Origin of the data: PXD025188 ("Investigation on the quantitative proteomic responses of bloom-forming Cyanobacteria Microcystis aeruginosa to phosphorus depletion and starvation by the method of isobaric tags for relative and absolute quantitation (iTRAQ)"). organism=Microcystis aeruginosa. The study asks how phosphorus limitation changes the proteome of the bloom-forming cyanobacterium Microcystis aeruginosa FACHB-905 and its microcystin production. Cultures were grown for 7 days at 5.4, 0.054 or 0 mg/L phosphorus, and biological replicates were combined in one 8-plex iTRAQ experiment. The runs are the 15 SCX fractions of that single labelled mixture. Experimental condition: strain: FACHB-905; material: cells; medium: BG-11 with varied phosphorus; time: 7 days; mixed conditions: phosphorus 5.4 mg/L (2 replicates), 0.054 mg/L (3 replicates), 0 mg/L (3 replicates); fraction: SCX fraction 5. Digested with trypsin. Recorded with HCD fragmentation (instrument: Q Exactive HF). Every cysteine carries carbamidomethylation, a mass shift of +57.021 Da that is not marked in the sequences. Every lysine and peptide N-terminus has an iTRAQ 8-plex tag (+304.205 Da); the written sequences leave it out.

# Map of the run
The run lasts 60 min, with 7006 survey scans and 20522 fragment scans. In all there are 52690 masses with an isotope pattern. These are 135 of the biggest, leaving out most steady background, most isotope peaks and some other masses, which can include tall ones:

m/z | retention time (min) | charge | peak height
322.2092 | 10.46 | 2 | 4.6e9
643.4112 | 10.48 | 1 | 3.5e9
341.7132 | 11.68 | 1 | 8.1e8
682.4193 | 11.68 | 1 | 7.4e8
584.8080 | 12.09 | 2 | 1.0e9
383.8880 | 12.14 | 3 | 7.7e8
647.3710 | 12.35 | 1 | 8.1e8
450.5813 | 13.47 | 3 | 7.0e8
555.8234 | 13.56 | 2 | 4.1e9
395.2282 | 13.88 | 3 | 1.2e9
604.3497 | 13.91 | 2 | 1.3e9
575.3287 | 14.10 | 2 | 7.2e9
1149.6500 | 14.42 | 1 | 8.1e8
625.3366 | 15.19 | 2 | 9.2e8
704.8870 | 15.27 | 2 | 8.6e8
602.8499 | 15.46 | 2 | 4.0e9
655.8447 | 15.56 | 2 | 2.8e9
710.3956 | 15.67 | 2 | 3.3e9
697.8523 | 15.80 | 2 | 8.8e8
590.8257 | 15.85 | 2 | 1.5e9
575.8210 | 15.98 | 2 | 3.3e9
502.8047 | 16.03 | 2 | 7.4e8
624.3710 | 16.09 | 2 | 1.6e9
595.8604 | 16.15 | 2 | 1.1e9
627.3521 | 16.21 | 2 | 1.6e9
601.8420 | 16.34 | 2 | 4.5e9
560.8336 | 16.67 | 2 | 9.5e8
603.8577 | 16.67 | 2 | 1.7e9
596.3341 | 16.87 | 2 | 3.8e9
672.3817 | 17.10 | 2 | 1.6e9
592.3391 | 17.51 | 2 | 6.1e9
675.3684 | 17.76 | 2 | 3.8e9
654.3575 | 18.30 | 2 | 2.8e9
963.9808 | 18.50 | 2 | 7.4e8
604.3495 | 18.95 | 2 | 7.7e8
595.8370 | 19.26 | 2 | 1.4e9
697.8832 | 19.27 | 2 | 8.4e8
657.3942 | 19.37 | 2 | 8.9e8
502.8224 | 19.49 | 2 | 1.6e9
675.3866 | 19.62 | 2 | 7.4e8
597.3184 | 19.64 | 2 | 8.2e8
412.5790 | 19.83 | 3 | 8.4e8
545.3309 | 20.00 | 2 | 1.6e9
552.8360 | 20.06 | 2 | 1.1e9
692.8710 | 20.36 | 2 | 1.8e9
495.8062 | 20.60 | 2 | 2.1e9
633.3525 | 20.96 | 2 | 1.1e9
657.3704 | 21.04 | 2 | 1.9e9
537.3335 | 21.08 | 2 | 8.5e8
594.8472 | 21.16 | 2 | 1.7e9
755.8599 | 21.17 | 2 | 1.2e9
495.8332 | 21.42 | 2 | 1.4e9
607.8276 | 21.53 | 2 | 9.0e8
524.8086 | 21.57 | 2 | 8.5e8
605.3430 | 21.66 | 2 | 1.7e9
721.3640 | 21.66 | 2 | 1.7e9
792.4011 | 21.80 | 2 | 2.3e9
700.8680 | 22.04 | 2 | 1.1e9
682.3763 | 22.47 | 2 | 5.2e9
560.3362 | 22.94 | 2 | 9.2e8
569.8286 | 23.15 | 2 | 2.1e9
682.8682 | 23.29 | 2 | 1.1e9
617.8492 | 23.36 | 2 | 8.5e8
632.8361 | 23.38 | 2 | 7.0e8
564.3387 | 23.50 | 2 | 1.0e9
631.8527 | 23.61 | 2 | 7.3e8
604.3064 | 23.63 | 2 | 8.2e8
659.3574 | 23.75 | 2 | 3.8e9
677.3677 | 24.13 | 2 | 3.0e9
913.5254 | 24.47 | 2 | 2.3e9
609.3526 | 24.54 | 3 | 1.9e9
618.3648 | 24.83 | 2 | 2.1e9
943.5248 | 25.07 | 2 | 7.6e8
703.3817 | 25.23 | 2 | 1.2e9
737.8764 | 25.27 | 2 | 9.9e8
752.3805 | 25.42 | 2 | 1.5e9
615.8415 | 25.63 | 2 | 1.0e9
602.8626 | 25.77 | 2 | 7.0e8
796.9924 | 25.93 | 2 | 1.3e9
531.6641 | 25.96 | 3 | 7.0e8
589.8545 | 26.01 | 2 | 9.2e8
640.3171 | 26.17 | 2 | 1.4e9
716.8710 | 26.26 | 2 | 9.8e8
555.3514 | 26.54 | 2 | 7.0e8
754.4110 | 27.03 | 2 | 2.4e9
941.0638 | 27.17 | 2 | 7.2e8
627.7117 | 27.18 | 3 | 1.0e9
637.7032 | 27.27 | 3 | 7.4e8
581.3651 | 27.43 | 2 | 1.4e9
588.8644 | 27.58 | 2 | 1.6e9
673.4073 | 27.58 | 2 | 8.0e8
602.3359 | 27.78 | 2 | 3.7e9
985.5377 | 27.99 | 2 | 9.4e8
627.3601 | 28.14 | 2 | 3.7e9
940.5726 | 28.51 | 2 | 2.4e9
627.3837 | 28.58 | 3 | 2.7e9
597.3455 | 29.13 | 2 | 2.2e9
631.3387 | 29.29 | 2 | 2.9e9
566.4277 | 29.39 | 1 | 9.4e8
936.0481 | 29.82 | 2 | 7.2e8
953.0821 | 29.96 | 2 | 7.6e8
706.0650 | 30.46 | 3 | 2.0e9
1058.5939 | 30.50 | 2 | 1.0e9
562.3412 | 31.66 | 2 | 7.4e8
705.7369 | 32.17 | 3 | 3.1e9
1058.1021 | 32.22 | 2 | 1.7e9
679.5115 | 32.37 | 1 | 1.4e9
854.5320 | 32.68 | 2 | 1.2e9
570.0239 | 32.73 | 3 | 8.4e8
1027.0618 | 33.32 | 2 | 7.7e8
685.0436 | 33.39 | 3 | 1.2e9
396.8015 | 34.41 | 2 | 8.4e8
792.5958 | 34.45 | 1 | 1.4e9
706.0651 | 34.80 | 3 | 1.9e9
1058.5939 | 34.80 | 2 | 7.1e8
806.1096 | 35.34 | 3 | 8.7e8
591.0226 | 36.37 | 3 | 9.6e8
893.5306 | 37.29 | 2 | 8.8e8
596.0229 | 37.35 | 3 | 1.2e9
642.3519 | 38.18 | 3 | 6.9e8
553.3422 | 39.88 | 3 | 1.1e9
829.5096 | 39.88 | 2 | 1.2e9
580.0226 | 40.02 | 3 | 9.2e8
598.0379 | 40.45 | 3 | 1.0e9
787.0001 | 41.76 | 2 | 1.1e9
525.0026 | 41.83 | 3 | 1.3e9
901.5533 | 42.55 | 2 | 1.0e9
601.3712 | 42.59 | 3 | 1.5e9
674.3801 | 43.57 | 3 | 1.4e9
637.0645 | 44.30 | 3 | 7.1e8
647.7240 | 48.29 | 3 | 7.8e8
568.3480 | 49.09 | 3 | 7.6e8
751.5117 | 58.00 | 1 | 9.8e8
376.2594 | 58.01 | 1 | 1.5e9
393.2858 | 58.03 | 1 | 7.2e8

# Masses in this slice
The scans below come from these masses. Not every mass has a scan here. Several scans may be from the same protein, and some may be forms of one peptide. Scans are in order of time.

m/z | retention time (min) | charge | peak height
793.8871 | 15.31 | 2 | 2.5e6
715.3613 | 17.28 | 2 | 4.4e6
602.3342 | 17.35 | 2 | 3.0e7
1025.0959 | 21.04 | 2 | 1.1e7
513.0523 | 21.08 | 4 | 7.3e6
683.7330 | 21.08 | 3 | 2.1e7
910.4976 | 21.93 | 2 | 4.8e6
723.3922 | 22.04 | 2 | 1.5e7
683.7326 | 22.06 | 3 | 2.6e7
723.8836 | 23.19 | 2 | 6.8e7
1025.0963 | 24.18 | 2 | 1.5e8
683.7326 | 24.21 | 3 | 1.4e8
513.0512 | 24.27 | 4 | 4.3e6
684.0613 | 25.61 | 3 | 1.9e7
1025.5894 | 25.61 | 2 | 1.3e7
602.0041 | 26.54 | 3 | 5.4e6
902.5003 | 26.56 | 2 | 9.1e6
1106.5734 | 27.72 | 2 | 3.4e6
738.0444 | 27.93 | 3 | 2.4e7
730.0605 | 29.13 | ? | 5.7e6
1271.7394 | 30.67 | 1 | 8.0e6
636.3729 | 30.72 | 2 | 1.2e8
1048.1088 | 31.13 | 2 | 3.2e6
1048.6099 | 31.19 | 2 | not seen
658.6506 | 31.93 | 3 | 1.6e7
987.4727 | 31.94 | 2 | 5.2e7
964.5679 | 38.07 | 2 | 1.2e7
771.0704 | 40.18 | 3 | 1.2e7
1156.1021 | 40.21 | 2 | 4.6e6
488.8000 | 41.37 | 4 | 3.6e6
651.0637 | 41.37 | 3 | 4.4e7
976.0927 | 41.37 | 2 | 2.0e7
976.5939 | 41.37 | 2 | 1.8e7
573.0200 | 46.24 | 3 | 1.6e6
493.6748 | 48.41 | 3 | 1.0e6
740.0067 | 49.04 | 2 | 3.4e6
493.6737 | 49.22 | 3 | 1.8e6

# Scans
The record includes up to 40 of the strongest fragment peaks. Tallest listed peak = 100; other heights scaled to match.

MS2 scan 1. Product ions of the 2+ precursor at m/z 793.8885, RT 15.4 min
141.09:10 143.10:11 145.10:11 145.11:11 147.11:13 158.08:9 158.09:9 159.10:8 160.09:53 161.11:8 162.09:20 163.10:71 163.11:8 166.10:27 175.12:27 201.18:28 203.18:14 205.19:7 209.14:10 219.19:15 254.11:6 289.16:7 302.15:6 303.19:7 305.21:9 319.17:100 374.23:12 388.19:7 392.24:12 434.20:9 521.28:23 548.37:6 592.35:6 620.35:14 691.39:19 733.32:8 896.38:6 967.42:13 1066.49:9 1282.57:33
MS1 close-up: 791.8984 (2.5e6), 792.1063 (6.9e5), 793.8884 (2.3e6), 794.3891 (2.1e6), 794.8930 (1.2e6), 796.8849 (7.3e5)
Best hit: SEVAYGQNN[Deamidated]GSR
Match probability: 99%
Next best: nothing close
Peak identities:
- y1-NH3, 158.09
- y1, 175.12
- y3-NH3, 302.15
- y3, 319.17
- b1, 392.24
- y4, 434.20
- b2, 521.28
- a3, 592.35
- b3, 620.35
- b4, 691.39
- y7, 733.32
- y8, 896.38
- y9, 967.42
- y10, 1066.49

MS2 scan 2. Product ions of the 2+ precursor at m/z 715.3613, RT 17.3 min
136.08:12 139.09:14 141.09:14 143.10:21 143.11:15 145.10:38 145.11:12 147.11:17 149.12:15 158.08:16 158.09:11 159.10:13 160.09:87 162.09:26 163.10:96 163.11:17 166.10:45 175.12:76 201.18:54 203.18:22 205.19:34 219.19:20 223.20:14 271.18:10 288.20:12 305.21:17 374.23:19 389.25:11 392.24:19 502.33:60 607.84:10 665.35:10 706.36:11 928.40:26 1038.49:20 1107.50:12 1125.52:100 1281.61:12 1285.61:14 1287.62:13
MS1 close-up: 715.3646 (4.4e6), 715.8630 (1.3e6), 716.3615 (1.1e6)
Best hit: SSSSCDITIR
Match probability: 99%
Next best: nothing close
Peak identities:
- y1-NH3, 158.09
- y1, 175.12
- y2-NH3, 271.18
- y2, 288.20
- y3, 389.25
- b1, 392.24
- y4, 502.33
- parent-H2O²⁺, 706.36
- b6, 928.40
- y9, 1038.49

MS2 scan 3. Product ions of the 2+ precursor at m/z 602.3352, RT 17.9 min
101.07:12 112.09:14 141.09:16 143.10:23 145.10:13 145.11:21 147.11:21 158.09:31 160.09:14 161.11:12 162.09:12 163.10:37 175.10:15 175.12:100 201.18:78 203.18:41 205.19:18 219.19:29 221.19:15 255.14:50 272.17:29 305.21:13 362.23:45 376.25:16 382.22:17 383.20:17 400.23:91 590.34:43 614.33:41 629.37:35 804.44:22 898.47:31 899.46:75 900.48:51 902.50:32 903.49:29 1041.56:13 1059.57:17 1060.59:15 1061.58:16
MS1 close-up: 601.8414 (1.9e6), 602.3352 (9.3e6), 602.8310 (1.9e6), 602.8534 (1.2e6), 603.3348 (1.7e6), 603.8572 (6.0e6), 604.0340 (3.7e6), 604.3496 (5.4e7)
Best hit: GLDVDQPR
Match probability: 99%
Next best: nothing close
Peak identities:
- Imm-Q, 101.07
- Imm-R-NH3, 112.09
- y1-NH3, 158.09
- y1, 175.12
- y2-NH3, 255.14
- y2, 272.17
- b1, 362.23
- y3-H2O, 382.22
- y3-NH3, 383.20
- y3, 400.23
- b3, 590.34
- y5, 614.33
- b5, 804.44

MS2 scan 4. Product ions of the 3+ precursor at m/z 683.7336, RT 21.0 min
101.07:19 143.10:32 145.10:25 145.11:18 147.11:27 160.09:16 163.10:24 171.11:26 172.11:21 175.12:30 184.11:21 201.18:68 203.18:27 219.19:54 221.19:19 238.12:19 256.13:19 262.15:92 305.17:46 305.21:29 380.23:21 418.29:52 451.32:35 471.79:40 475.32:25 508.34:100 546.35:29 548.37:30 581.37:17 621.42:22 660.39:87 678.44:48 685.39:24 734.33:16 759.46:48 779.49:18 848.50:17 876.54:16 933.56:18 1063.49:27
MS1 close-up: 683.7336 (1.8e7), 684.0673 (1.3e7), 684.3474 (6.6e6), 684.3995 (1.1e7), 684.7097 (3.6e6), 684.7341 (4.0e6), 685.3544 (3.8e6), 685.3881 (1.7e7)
Best hit: LGANVASAQGPTGLGK
Match probability: 99%
Next best: nothing close
Peak identities:
- Imm-Q, 101.07
- int(GPT-H2O), 238.12
- int(GPT), 256.13
- whole tag, 305.21
- b1, 418.29
- y1, 451.32
- b2, 475.32
- y2, 508.34
- b3, 546.35
- y3, 621.42
- b4, 660.39
- y4, 678.44
- b5, 759.46
- y5, 779.49
- y6, 876.54
- y7, 933.56

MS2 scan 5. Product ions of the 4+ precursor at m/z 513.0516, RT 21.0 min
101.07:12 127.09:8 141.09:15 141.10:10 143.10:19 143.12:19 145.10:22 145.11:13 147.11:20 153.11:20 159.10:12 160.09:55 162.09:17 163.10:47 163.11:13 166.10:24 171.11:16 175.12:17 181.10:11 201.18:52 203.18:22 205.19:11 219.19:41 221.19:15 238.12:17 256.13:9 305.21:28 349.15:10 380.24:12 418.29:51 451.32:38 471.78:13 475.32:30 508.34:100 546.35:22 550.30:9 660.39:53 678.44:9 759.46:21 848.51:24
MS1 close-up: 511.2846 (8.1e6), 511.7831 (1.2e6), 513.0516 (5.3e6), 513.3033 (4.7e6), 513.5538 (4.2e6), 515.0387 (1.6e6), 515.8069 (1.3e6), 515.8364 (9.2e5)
Same neutral mass as scan 4, in a different charge state and at about the same time. Recurring here: scan 4's b1, b2, b3, b4, b5, y1, y2 and y4.
Best hit: LGANVASAQGPTGLGK
Match probability: 99%
Next best: nothing close
Peak identities:
- Imm-Q, 101.07
- int(GPT-H2O), 238.12
- int(GPT), 256.13
- whole tag, 305.21
- b1, 418.29
- y1, 451.32
- b2, 475.32
- y2, 508.34
- b3, 546.35
- b4, 660.39
- y4, 678.44
- b5, 759.46

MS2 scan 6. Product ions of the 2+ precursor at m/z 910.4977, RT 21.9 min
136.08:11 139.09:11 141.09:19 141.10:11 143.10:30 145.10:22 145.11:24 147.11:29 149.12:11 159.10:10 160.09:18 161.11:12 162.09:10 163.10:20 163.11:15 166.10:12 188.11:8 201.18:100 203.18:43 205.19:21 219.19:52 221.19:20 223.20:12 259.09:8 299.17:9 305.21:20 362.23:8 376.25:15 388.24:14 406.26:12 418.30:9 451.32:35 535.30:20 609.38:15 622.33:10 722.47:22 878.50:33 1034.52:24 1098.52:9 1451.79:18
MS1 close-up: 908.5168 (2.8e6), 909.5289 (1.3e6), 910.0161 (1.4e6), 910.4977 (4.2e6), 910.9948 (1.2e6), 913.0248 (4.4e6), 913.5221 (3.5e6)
Best hit: TESTM[Oxidation]LDLGTK
Match probability: 99%
Next best: nothing close
Peak identities:
- whole tag, 305.21
- b1, 406.26
- y1, 451.32
- b2, 535.30
- y3, 609.38
- b3, 622.33
- y4, 722.47
- parent-CH4SO²⁺, 878.50
- b7-CH4SO, 1034.52
- b7, 1098.52

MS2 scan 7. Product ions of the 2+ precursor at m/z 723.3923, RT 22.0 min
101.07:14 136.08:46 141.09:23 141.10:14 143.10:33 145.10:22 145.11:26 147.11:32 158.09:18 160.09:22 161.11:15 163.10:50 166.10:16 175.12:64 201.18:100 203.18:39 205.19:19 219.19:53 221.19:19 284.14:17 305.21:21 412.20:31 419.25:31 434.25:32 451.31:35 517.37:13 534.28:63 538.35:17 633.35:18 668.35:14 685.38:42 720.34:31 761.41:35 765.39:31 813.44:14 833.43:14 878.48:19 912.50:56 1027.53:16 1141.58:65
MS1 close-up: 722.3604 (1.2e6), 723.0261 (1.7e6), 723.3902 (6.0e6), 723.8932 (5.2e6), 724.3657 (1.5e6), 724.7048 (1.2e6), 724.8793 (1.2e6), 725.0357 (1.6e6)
Best hit: NDVQPWQVR
Match probability: 99%
Next best: nothing close
Peak identities:
- Imm-Q, 101.07
- y1-NH3, 158.09
- y1, 175.12
- whole tag, 305.21
- int(QPW), 412.20
- b1, 419.25
- b2, 534.28
- b3, 633.35
- y5-NH3, 668.35
- y5, 685.38
- b4, 761.41
- y6, 813.44
- y7, 912.50
- y8, 1027.53

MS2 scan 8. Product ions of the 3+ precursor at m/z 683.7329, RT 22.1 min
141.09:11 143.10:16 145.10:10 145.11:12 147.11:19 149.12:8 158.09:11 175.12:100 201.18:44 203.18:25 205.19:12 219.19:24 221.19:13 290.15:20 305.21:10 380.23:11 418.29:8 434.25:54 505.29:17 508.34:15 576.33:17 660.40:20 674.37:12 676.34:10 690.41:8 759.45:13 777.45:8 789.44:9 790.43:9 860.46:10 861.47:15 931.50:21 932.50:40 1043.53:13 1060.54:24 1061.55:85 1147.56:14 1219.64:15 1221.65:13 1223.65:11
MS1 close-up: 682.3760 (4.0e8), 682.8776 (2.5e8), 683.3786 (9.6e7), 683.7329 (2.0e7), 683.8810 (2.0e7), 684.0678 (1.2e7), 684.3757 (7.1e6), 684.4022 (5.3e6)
Same neutral mass as scan 5, at another charge. Recurring here: scan 5's b1, b4 and y2.
Best hit: LGANVASAQGPTGLGK
Match probability: 60%
Next best: nothing close
Peak identities:
- b1, 418.29
- y2, 508.34
- b4, 660.40

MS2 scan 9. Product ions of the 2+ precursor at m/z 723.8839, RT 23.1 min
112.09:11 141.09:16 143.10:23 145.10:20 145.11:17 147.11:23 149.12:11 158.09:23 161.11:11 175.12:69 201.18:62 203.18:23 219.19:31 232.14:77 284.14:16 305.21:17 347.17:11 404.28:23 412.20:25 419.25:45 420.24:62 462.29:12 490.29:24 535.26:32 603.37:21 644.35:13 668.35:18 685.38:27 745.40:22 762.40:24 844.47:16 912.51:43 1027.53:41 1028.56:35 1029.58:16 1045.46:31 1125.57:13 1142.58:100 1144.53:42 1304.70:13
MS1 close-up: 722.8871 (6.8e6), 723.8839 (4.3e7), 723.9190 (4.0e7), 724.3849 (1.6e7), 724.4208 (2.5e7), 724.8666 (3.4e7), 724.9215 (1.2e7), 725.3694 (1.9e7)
Compared with scan 7, this peptide measures about 0.98 Da heavier. The peaks in common include scan 7's y1, y5, y7 and y8. Moved by the same mass: that scan's b1 to 420.24, b2 to 535.26, b4 to 762.40.
Best hit: N[Deamidated]DVQPWQVR
Match probability: 98%
Next best: nothing close
Peak identities:
- Imm-R-NH3, 112.09
- y1-NH3, 158.09
- y1, 175.12
- int(QPW), 412.20
- b1, 420.24
- b2, 535.26
- y5-NH3, 668.35
- y5, 685.38
- b4, 762.40
- y7, 912.51
- y8, 1027.53

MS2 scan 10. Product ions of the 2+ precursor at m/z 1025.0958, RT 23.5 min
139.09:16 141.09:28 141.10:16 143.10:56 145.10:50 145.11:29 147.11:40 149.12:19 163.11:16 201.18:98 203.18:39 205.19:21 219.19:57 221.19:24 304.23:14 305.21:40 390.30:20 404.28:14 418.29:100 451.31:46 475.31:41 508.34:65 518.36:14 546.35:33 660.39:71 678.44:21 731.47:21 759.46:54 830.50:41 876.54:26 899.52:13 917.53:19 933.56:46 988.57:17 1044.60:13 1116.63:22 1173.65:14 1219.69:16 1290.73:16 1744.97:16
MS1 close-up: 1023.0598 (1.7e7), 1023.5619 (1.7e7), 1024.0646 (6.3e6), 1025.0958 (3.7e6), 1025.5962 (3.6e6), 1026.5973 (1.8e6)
The same neutral mass as scan 5, at another charge, but 2 min later. Recurring here: that scan's b1, b2, b3, b4, b5, y1, y2 and y4.
Best hit: LGANVASAQGPTGLGK
Match probability: 99%
Next best: nothing close
Peak identities:
- whole tag, 305.21
- a1, 390.30
- b1, 418.29
- y1, 451.31
- b2, 475.31
- y2, 508.34
- a3, 518.36
- b3, 546.35
- b4, 660.39
- y4, 678.44
- a5, 731.47
- b5, 759.46
- b6, 830.50
- y6, 876.54
- b7-H2O, 899.52
- b7, 917.53
- y7, 933.56
- b8, 988.57
- y8-NH3, 1044.60
- b9, 1116.63
- b10, 1173.65
- y10, 1219.69
- y11, 1290.73

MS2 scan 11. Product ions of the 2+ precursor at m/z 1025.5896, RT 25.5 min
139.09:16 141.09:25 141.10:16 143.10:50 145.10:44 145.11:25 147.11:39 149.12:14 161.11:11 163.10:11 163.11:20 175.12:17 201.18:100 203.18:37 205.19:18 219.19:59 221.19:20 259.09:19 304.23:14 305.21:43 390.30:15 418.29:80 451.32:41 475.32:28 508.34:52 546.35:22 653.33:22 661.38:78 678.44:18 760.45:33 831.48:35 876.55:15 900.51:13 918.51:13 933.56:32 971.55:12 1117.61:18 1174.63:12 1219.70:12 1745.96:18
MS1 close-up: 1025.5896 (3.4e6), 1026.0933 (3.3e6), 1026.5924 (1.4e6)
Against scan 4, this peptide measures about 0.99 Da heavier. Shared peaks include scan 4's b1, b2, b3, y1, y2, y4 and y7. Shifted by that mass: that scan's b4 to 661.38, b5 to 760.45.
Best hit: LGAN[Deamidated]VASAQGPTGLGK
Match probability: 99%
Next best: nothing close
Peak identities:
- whole tag, 305.21
- a1, 390.30
- b1, 418.29
- y1, 451.32
- b2, 475.32
- y2, 508.34
- b3, 546.35
- b4, 661.38
- y4, 678.44
- b5, 760.45
- b6, 831.48
- b7-H2O, 900.51
- b7, 918.51
- y7, 933.56
- b8-H2O, 971.55
- b9, 1117.61
- b10, 1174.63

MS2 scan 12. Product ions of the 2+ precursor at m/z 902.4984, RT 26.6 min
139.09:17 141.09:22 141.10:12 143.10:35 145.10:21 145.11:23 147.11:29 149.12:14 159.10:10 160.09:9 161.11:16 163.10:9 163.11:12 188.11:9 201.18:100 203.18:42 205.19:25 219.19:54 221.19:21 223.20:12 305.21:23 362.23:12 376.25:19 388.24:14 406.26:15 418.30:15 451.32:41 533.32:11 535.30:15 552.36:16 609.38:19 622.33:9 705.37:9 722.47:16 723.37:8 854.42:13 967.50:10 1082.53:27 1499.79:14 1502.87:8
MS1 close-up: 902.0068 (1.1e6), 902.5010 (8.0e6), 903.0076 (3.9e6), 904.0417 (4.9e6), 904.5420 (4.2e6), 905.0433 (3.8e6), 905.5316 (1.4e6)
Relative to scan 6, this peptide measures about 16.00 Da lighter. Recurring here: that scan's b1, b2, b3, y1, y3 and y4. Shifted by that mass: that scan's b7 to 1082.53.
Best hit: TESTMLDLGTK
Match probability: 99%
Next best: nothing close
Peak identities:
- whole tag, 305.21
- b1, 406.26
- y1, 451.32
- b2, 535.30
- y2, 552.36
- y3, 609.38
- b3, 622.33
- b4-H2O, 705.37
- y4, 722.47
- b5, 854.42
- b6, 967.50
- b7, 1082.53

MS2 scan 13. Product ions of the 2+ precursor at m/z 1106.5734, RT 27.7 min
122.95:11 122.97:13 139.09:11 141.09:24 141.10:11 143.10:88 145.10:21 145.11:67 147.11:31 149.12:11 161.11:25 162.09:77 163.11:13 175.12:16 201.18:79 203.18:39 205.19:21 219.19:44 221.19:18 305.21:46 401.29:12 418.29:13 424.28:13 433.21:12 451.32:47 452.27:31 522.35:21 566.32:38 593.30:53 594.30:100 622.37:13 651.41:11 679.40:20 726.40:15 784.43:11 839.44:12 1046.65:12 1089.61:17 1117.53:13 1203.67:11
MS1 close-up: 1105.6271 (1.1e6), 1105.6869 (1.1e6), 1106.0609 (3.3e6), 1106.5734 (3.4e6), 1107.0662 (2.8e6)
Best hit: FNLCYDESQEVAK selected as M+1
Match probability: 90%
Next best: nothing close
Peak identities:
- whole tag, 305.21
- a1, 424.28
- y1, 451.32
- b1, 452.27
- y2, 522.35
- b2, 566.32
- a3, 651.41
- b3, 679.40
- b4, 839.44
- b6, 1117.53

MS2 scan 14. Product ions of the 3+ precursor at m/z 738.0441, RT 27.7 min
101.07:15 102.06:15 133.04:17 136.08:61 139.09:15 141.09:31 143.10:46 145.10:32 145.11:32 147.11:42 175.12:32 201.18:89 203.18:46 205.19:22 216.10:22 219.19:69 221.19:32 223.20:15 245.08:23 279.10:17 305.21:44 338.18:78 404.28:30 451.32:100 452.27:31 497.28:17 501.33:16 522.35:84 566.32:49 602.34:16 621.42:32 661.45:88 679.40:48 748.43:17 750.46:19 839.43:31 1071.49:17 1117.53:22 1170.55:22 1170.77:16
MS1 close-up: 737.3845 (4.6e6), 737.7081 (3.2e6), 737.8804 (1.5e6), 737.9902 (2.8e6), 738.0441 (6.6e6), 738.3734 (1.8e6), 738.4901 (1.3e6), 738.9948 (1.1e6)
Best hit: FNLCYDESQEVAK selected as M+1
Match probability: 99%
Next best: nothing close
Peak identities:
- Imm-Q, 101.07
- Imm-E, 102.06
- Imm-C(cam), 133.04
- Imm-Y, 136.08
- whole tag, 305.21
- y1, 451.32
- y2, 522.35
- b2, 566.32
- y3, 621.42
- b3, 679.40
- y4, 750.46
- b4, 839.43
- b6, 1117.53

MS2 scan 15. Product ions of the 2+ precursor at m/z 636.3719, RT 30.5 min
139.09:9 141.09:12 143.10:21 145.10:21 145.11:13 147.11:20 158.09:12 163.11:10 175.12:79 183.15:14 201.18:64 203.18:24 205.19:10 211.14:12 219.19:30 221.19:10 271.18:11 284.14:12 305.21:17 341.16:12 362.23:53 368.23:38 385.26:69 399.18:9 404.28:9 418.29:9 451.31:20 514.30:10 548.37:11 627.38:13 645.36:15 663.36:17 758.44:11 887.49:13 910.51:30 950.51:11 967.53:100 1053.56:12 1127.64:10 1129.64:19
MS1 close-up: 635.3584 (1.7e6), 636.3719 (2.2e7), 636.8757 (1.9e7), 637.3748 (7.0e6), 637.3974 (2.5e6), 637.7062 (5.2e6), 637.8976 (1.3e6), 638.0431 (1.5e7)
Best hit: GPWLEPLR
Match probability: 99%
Next best: nothing close
Peak identities:
- y1-NH3, 158.09
- y1, 175.12
- y2-NH3, 271.18
- b1, 362.23
- y3-NH3, 368.23
- y3, 385.26
- y4, 514.30
- y5, 627.38
- b3, 645.36
- b4, 758.44
- b5, 887.49
- y7, 910.51

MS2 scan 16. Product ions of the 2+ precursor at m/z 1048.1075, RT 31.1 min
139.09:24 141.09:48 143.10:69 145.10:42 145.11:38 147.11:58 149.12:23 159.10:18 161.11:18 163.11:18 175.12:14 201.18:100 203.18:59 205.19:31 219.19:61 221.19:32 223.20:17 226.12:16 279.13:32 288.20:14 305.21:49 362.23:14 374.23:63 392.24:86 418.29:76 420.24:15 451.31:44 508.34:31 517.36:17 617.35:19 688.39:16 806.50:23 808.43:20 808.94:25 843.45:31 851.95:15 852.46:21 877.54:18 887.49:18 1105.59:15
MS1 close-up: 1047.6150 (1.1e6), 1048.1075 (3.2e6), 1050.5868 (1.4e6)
Best hit: SPQAAQFALAGLQGK
Match probability: 99%
Next best: nothing close
Peak identities:
- b1, 392.24
- y1, 451.31
- y2, 508.34
- b3, 617.35
- b4, 688.39
- y5, 806.50
- y6, 877.54
- b6, 887.49
- b8, 1105.59

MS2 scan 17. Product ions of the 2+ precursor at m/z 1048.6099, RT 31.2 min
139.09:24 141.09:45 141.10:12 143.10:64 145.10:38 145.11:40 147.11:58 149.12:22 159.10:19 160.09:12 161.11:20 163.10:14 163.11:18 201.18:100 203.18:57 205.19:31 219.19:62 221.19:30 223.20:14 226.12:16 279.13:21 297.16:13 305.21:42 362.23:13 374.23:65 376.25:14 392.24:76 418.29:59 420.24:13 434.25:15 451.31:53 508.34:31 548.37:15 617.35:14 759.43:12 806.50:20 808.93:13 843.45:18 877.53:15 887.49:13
Best hit: SPQAAQFALAGLQGK selected as M+1
Match probability: 99%
Next best: nothing close
Peak identities:
- whole tag, 305.21
- b1, 392.24
- y1, 451.31
- y2, 508.34
- b3, 617.35
- b5, 759.43
- y5, 806.50
- y6, 877.53
- b6, 887.49

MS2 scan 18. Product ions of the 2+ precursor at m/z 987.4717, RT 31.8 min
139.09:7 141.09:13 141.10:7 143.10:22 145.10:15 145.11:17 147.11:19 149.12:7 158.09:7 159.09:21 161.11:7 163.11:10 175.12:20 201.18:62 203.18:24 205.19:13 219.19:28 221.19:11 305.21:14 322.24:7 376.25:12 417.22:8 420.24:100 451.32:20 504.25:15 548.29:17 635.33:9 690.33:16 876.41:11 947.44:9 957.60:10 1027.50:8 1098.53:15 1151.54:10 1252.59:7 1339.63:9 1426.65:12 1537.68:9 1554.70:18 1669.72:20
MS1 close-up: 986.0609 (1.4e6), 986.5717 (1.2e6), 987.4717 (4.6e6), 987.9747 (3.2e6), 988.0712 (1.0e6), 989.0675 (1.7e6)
Best hit: DQSSTGFAWWSGNAR
Match probability: 99%
Next best: nothing close
Peak identities:
- y1-NH3, 158.09
- Imm-W, 159.09
- y1, 175.12
- y4, 417.22
- b1, 420.24
- y5, 504.25
- b2, 548.29
- b3, 635.33
- y6, 690.33
- y7, 876.41
- y8, 947.44
- b7, 1027.50
- b8, 1098.53
- y10, 1151.54
- y11, 1252.59
- y12, 1339.63
- y13, 1426.65
- y14-NH3, 1537.68
- y14, 1554.70

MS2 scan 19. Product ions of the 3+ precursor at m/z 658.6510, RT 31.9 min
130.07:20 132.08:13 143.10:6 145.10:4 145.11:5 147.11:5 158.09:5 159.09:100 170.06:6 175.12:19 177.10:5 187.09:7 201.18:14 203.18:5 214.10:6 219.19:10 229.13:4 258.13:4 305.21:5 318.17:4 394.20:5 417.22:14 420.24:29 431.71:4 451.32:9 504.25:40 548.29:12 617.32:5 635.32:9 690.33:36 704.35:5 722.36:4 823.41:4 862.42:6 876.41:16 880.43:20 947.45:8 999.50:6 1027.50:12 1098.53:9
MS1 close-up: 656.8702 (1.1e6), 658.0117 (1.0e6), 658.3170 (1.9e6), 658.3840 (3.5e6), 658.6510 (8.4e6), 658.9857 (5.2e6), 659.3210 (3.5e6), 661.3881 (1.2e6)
The same neutral mass as scan 18, at another charge and at about the same time. Recurring here: that scan's b7, b8, y1, y4, y5, y6, y7 and y8.
Best hit: DQSSTGFAWWSGNAR
Match probability: 99%
Next best: nothing close
Peak identities:
- y1-NH3, 158.09
- Imm-W, 159.09
- y1, 175.12
- y2-NH3, 229.13
- int(AW), 258.13
- whole tag, 305.21
- y4, 417.22
- b1, 420.24
- y5, 504.25
- b2, 548.29
- b3-H2O, 617.32
- b3, 635.32
- y6, 690.33
- b4-H2O, 704.35
- b4, 722.36
- b5, 823.41
- b6-H2O, 862.42
- y7, 876.41
- b6, 880.43
- y8, 947.45
- a7, 999.50
- b7, 1027.50
- b8, 1098.53

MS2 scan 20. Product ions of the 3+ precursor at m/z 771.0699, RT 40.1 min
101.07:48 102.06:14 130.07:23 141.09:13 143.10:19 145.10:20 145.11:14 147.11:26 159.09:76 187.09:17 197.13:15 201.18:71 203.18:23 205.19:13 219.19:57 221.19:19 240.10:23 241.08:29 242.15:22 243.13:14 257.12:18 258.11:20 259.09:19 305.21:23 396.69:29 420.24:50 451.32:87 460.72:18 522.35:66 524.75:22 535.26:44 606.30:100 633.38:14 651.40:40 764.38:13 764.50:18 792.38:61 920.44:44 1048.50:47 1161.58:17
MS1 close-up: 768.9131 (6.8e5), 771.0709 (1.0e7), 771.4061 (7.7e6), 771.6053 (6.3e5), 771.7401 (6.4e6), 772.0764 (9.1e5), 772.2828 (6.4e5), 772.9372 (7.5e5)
Best hit: N[Deamidated]DAWQQLQEELEAK
Match probability: 99%
Next best: nothing close
Peak identities:
- Imm-Q, 101.07
- Imm-E, 102.06
- Imm-W, 159.09
- int(QE-H2O), 240.10
- int(EE-H2O), 241.08
- int(QL), 242.15
- int(EL), 243.13
- int(QQ), 257.12
- int(QE), 258.11
- int(EE), 259.09
- whole tag, 305.21
- b1, 420.24
- y1, 451.32
- y2, 522.35
- b2, 535.26
- b3, 606.30
- y3-H2O, 633.38
- y3, 651.40
- a4, 764.38
- b4, 792.38
- b5, 920.44
- b6, 1048.50
- b7, 1161.58

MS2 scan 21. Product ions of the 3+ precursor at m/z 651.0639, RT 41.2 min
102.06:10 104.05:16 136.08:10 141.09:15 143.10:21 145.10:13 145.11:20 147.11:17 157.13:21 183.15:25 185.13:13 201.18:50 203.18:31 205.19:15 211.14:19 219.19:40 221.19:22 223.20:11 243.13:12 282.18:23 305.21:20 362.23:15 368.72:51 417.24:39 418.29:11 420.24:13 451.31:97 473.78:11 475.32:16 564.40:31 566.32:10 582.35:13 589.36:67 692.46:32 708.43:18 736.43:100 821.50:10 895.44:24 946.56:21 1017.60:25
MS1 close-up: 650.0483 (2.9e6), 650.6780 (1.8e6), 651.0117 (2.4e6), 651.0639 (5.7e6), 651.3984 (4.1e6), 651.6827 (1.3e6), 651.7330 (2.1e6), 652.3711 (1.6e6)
Best hit: GINFPIALEGALK
Match probability: 99%
Next best: nothing close
Peak identities:
- Imm-E, 102.06
- int(IA-CO), 157.13
- int(PI-CO), 183.15
- int(IA), 185.13
- int(PI), 211.14
- int(LE), 243.13
- int(PIA), 282.18
- whole tag, 305.21
- b1, 362.23
- y1, 451.31
- b2, 475.32
- y2, 564.40
- b3, 589.36
- y4, 692.46
- a4, 708.43
- b4, 736.43
- y5, 821.50
- b6, 946.56
- b7, 1017.60

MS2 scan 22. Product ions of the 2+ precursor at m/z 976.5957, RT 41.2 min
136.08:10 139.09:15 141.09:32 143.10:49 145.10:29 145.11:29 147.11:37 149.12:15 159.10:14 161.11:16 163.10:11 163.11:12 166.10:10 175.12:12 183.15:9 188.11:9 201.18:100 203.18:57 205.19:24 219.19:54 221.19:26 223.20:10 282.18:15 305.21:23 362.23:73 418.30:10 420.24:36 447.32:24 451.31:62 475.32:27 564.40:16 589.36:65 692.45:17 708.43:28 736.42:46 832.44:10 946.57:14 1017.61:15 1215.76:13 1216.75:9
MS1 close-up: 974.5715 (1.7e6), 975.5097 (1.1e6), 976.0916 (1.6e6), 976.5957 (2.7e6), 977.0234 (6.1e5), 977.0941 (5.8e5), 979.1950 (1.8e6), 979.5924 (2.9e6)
Best hit: GINFPIALEGALK selected as M+1
Match probability: 99%
Next best: nothing close
Peak identities:
- int(PIA), 282.18
- whole tag, 305.21
- b1, 362.23
- a2, 447.32
- y1, 451.31
- b2, 475.32
- y2, 564.40
- b3, 589.36
- y4, 692.45
- a4, 708.43
- b4, 736.42
- b6, 946.57
- b7, 1017.61
- y9, 1215.76

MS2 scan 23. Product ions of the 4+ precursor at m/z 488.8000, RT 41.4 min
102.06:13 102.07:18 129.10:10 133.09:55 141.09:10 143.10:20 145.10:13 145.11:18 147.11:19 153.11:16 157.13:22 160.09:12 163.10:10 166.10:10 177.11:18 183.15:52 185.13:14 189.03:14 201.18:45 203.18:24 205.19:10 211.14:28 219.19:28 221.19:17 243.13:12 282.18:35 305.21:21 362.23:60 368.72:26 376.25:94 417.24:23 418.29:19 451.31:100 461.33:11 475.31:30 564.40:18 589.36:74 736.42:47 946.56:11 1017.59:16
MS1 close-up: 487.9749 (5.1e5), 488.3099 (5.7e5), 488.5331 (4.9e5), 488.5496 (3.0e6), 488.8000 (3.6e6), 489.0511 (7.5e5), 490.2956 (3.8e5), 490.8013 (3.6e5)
Best hit: GINFPIALEGALK selected as M+1
Match probability: 99%
Next best: nothing close
Peak identities:
- Imm-E, 102.06
- int(PIA), 282.18
- whole tag, 305.21
- b1, 362.23
- y1, 451.31
- b2, 475.31
- y2, 564.40
- b3, 589.36
- b4, 736.42
- b6, 946.56
- b7, 1017.59

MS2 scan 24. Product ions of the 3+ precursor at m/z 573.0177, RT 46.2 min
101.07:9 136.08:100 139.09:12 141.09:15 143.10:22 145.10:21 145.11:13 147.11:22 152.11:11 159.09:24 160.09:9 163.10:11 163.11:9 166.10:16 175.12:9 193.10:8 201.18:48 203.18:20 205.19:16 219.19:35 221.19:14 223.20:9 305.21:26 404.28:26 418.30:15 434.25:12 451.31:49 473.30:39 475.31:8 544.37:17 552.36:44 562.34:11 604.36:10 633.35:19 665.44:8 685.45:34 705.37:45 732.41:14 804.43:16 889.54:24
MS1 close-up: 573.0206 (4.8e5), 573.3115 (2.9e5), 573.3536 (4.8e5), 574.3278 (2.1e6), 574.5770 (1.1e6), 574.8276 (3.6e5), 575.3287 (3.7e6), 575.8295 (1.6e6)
Best hit: PAVIFGYLTK
Match probability: 99%
Next best: nothing close
Peak identities:
- Imm-Y, 136.08
- whole tag, 305.21
- y1, 451.31
- b2, 473.30
- a3, 544.37
- y2, 552.36
- y3, 665.44
- b4, 685.45
- b6, 889.54

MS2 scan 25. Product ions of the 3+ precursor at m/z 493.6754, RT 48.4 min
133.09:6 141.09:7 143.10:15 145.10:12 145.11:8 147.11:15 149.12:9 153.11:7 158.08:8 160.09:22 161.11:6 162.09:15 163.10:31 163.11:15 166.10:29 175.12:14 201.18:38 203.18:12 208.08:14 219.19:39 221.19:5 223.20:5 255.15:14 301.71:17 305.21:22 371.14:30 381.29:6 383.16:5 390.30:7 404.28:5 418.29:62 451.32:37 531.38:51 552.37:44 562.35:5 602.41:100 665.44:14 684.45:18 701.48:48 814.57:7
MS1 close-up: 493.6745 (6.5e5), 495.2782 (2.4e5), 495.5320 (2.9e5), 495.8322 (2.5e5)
Best hit: LLAVLLTK
Match probability: 99%
Next best: nothing close
Peak identities:
- whole tag, 305.21
- a1, 390.30
- b1, 418.29
- y1, 451.32
- b2, 531.38
- y2, 552.37
- b3, 602.41
- y3, 665.44
- b4, 701.48
- b5, 814.57

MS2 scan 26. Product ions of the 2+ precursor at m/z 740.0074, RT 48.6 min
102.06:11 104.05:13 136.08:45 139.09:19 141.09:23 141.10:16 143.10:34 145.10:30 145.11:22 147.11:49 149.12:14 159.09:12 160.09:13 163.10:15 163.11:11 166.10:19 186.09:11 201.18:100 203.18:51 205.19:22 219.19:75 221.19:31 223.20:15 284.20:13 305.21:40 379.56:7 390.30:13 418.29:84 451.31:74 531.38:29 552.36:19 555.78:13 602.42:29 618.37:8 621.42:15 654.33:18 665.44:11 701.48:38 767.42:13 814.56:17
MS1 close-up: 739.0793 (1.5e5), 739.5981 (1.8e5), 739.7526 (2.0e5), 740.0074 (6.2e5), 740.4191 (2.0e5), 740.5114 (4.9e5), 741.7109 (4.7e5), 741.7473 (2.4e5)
Same neutral mass as scan 25, at another charge and at about the same time. Recurring here: scan 25's b1, b2, b3, b4, b5, y1, y2 and y3.
Best hit: LLAVLLTK
Match probability: 99%
Next best: nothing close
Peak identities:
- int(LAV), 284.20
- whole tag, 305.21
- a1, 390.30
- b1, 418.29
- y1, 451.31
- b2, 531.38
- y2, 552.36
- b3, 602.42
- y3, 665.44
- b4, 701.48
- b5, 814.56

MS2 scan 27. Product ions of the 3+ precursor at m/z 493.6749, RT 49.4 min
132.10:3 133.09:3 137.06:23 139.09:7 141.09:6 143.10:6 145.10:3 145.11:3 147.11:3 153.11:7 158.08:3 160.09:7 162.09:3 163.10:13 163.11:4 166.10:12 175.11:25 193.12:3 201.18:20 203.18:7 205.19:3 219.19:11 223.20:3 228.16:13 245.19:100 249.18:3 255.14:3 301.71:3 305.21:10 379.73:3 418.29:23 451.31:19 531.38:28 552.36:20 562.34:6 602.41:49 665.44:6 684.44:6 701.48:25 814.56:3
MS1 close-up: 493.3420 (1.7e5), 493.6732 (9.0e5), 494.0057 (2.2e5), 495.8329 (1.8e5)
The same precursor as scan 25. Recurring here: scan 25's b1, b2, b3, b4, b5, y1, y2 and y3.
Best hit: LLAVLLTK
Match probability: 99%
Next best: nothing close
Peak identities:
- whole tag, 305.21
- b1, 418.29
- y1, 451.31
- b2, 531.38
- y2, 552.36
- b3, 602.41
- y3, 665.44
- b4, 701.48
- b5, 814.56

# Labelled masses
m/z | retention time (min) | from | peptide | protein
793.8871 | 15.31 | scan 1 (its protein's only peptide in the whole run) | SEVAYGQNN[Deamidated]GSR | sfsA (rests on one peptide)
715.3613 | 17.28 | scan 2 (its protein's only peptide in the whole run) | SSSSCDITIR | Penicillin-binding protein (B0JVP2) (rests on one peptide)
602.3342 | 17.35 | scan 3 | GLDVDQPR | glmS
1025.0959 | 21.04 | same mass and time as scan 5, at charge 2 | LGANVASAQGPTGLGK | psbC
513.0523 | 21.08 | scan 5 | LGANVASAQGPTGLGK | psbC
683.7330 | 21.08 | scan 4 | LGANVASAQGPTGLGK | psbC
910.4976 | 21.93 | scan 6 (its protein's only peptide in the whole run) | TESTM[Oxidation]LDLGTK | Thioredoxin domain-containing protein (B0JJ87) (rests on one peptide)
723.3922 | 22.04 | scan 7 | NDVQPWQVR | psbC
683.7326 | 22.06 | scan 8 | LGANVASAQGPTGLGK (uncertain) | psbC, if the peptide is right
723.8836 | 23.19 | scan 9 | N[Deamidated]DVQPWQVR | psbC
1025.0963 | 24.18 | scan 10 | LGANVASAQGPTGLGK | psbC
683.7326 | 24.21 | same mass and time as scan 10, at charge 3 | LGANVASAQGPTGLGK | psbC
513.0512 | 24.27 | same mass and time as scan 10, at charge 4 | LGANVASAQGPTGLGK | psbC
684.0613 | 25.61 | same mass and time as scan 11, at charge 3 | LGAN[Deamidated]VASAQGPTGLGK | psbC
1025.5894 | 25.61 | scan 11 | LGAN[Deamidated]VASAQGPTGLGK | psbC
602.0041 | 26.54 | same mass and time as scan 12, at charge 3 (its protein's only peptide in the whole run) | TESTMLDLGTK | Thioredoxin domain-containing protein (B0JJ87) (rests on one peptide)
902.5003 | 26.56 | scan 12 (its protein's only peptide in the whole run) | TESTMLDLGTK | Thioredoxin domain-containing protein (B0JJ87) (rests on one peptide)
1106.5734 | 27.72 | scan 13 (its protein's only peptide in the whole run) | FNLCYDESQEVAK selected as M+1 | Thioredoxin domain-containing protein (B0JJ87) (rests on one peptide)
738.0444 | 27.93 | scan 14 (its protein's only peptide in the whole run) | FNLCYDESQEVAK selected as M+1 | Thioredoxin domain-containing protein (B0JJ87) (rests on one peptide)
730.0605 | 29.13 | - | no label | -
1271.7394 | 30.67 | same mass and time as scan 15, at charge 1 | GPWLEPLR | psbC
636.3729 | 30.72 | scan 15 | GPWLEPLR | psbC
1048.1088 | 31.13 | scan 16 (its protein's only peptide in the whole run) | SPQAAQFALAGLQGK | mnmE (rests on one peptide)
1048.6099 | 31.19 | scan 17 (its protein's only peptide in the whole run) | SPQAAQFALAGLQGK selected as M+1 | mnmE (rests on one peptide)
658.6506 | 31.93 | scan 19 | DQSSTGFAWWSGNAR | psbC
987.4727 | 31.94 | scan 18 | DQSSTGFAWWSGNAR | psbC
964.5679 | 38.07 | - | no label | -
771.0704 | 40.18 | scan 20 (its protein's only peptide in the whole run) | N[Deamidated]DAWQQLQEELEAK | ycf65 (rests on one peptide)
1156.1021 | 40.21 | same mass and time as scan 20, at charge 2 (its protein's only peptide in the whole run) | N[Deamidated]DAWQQLQEELEAK | ycf65 (rests on one peptide)
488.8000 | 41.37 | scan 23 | GINFPIALEGALK selected as M+1 | glmS
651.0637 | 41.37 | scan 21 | GINFPIALEGALK | glmS
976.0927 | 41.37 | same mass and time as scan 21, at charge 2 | GINFPIALEGALK | glmS
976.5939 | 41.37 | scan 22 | GINFPIALEGALK selected as M+1 | glmS
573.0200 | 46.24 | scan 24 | PAVIFGYLTK | psbC
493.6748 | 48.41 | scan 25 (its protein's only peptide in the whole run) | LLAVLLTK | Processing protease (B0JXS9) (rests on one peptide)
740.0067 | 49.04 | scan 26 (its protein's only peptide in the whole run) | LLAVLLTK | Processing protease (B0JXS9) (rests on one peptide)
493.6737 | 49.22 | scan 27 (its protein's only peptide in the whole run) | LLAVLLTK | Processing protease (B0JXS9) (rests on one peptide)

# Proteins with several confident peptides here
- Scans 3, 21, 22 and 23: 2 peptides of Glutamine--fructose-6-phosphate aminotransferase [isomerizing] (glmS, B0JIM9). These scans cover residues 498-510 and 617-624 of its 633 residues.
- Scans 4, 5, 7, 9, 10, 11, 15, 18, 19 and 24: 5 peptides of Photosystem II CP43 reaction center protein (psbC, B0JR68). These scans cover residues 14-28, 193-202, 311-326, 350-357 and 369-377 of its 460 residues. Scan 8 may belong here too.
- Scans 6, 12, 13 and 14: 2 peptides of Thioredoxin domain-containing protein (MAE_59730, B0JJ87). These scans cover residues 4-14 and 103-115 of its 193 residues.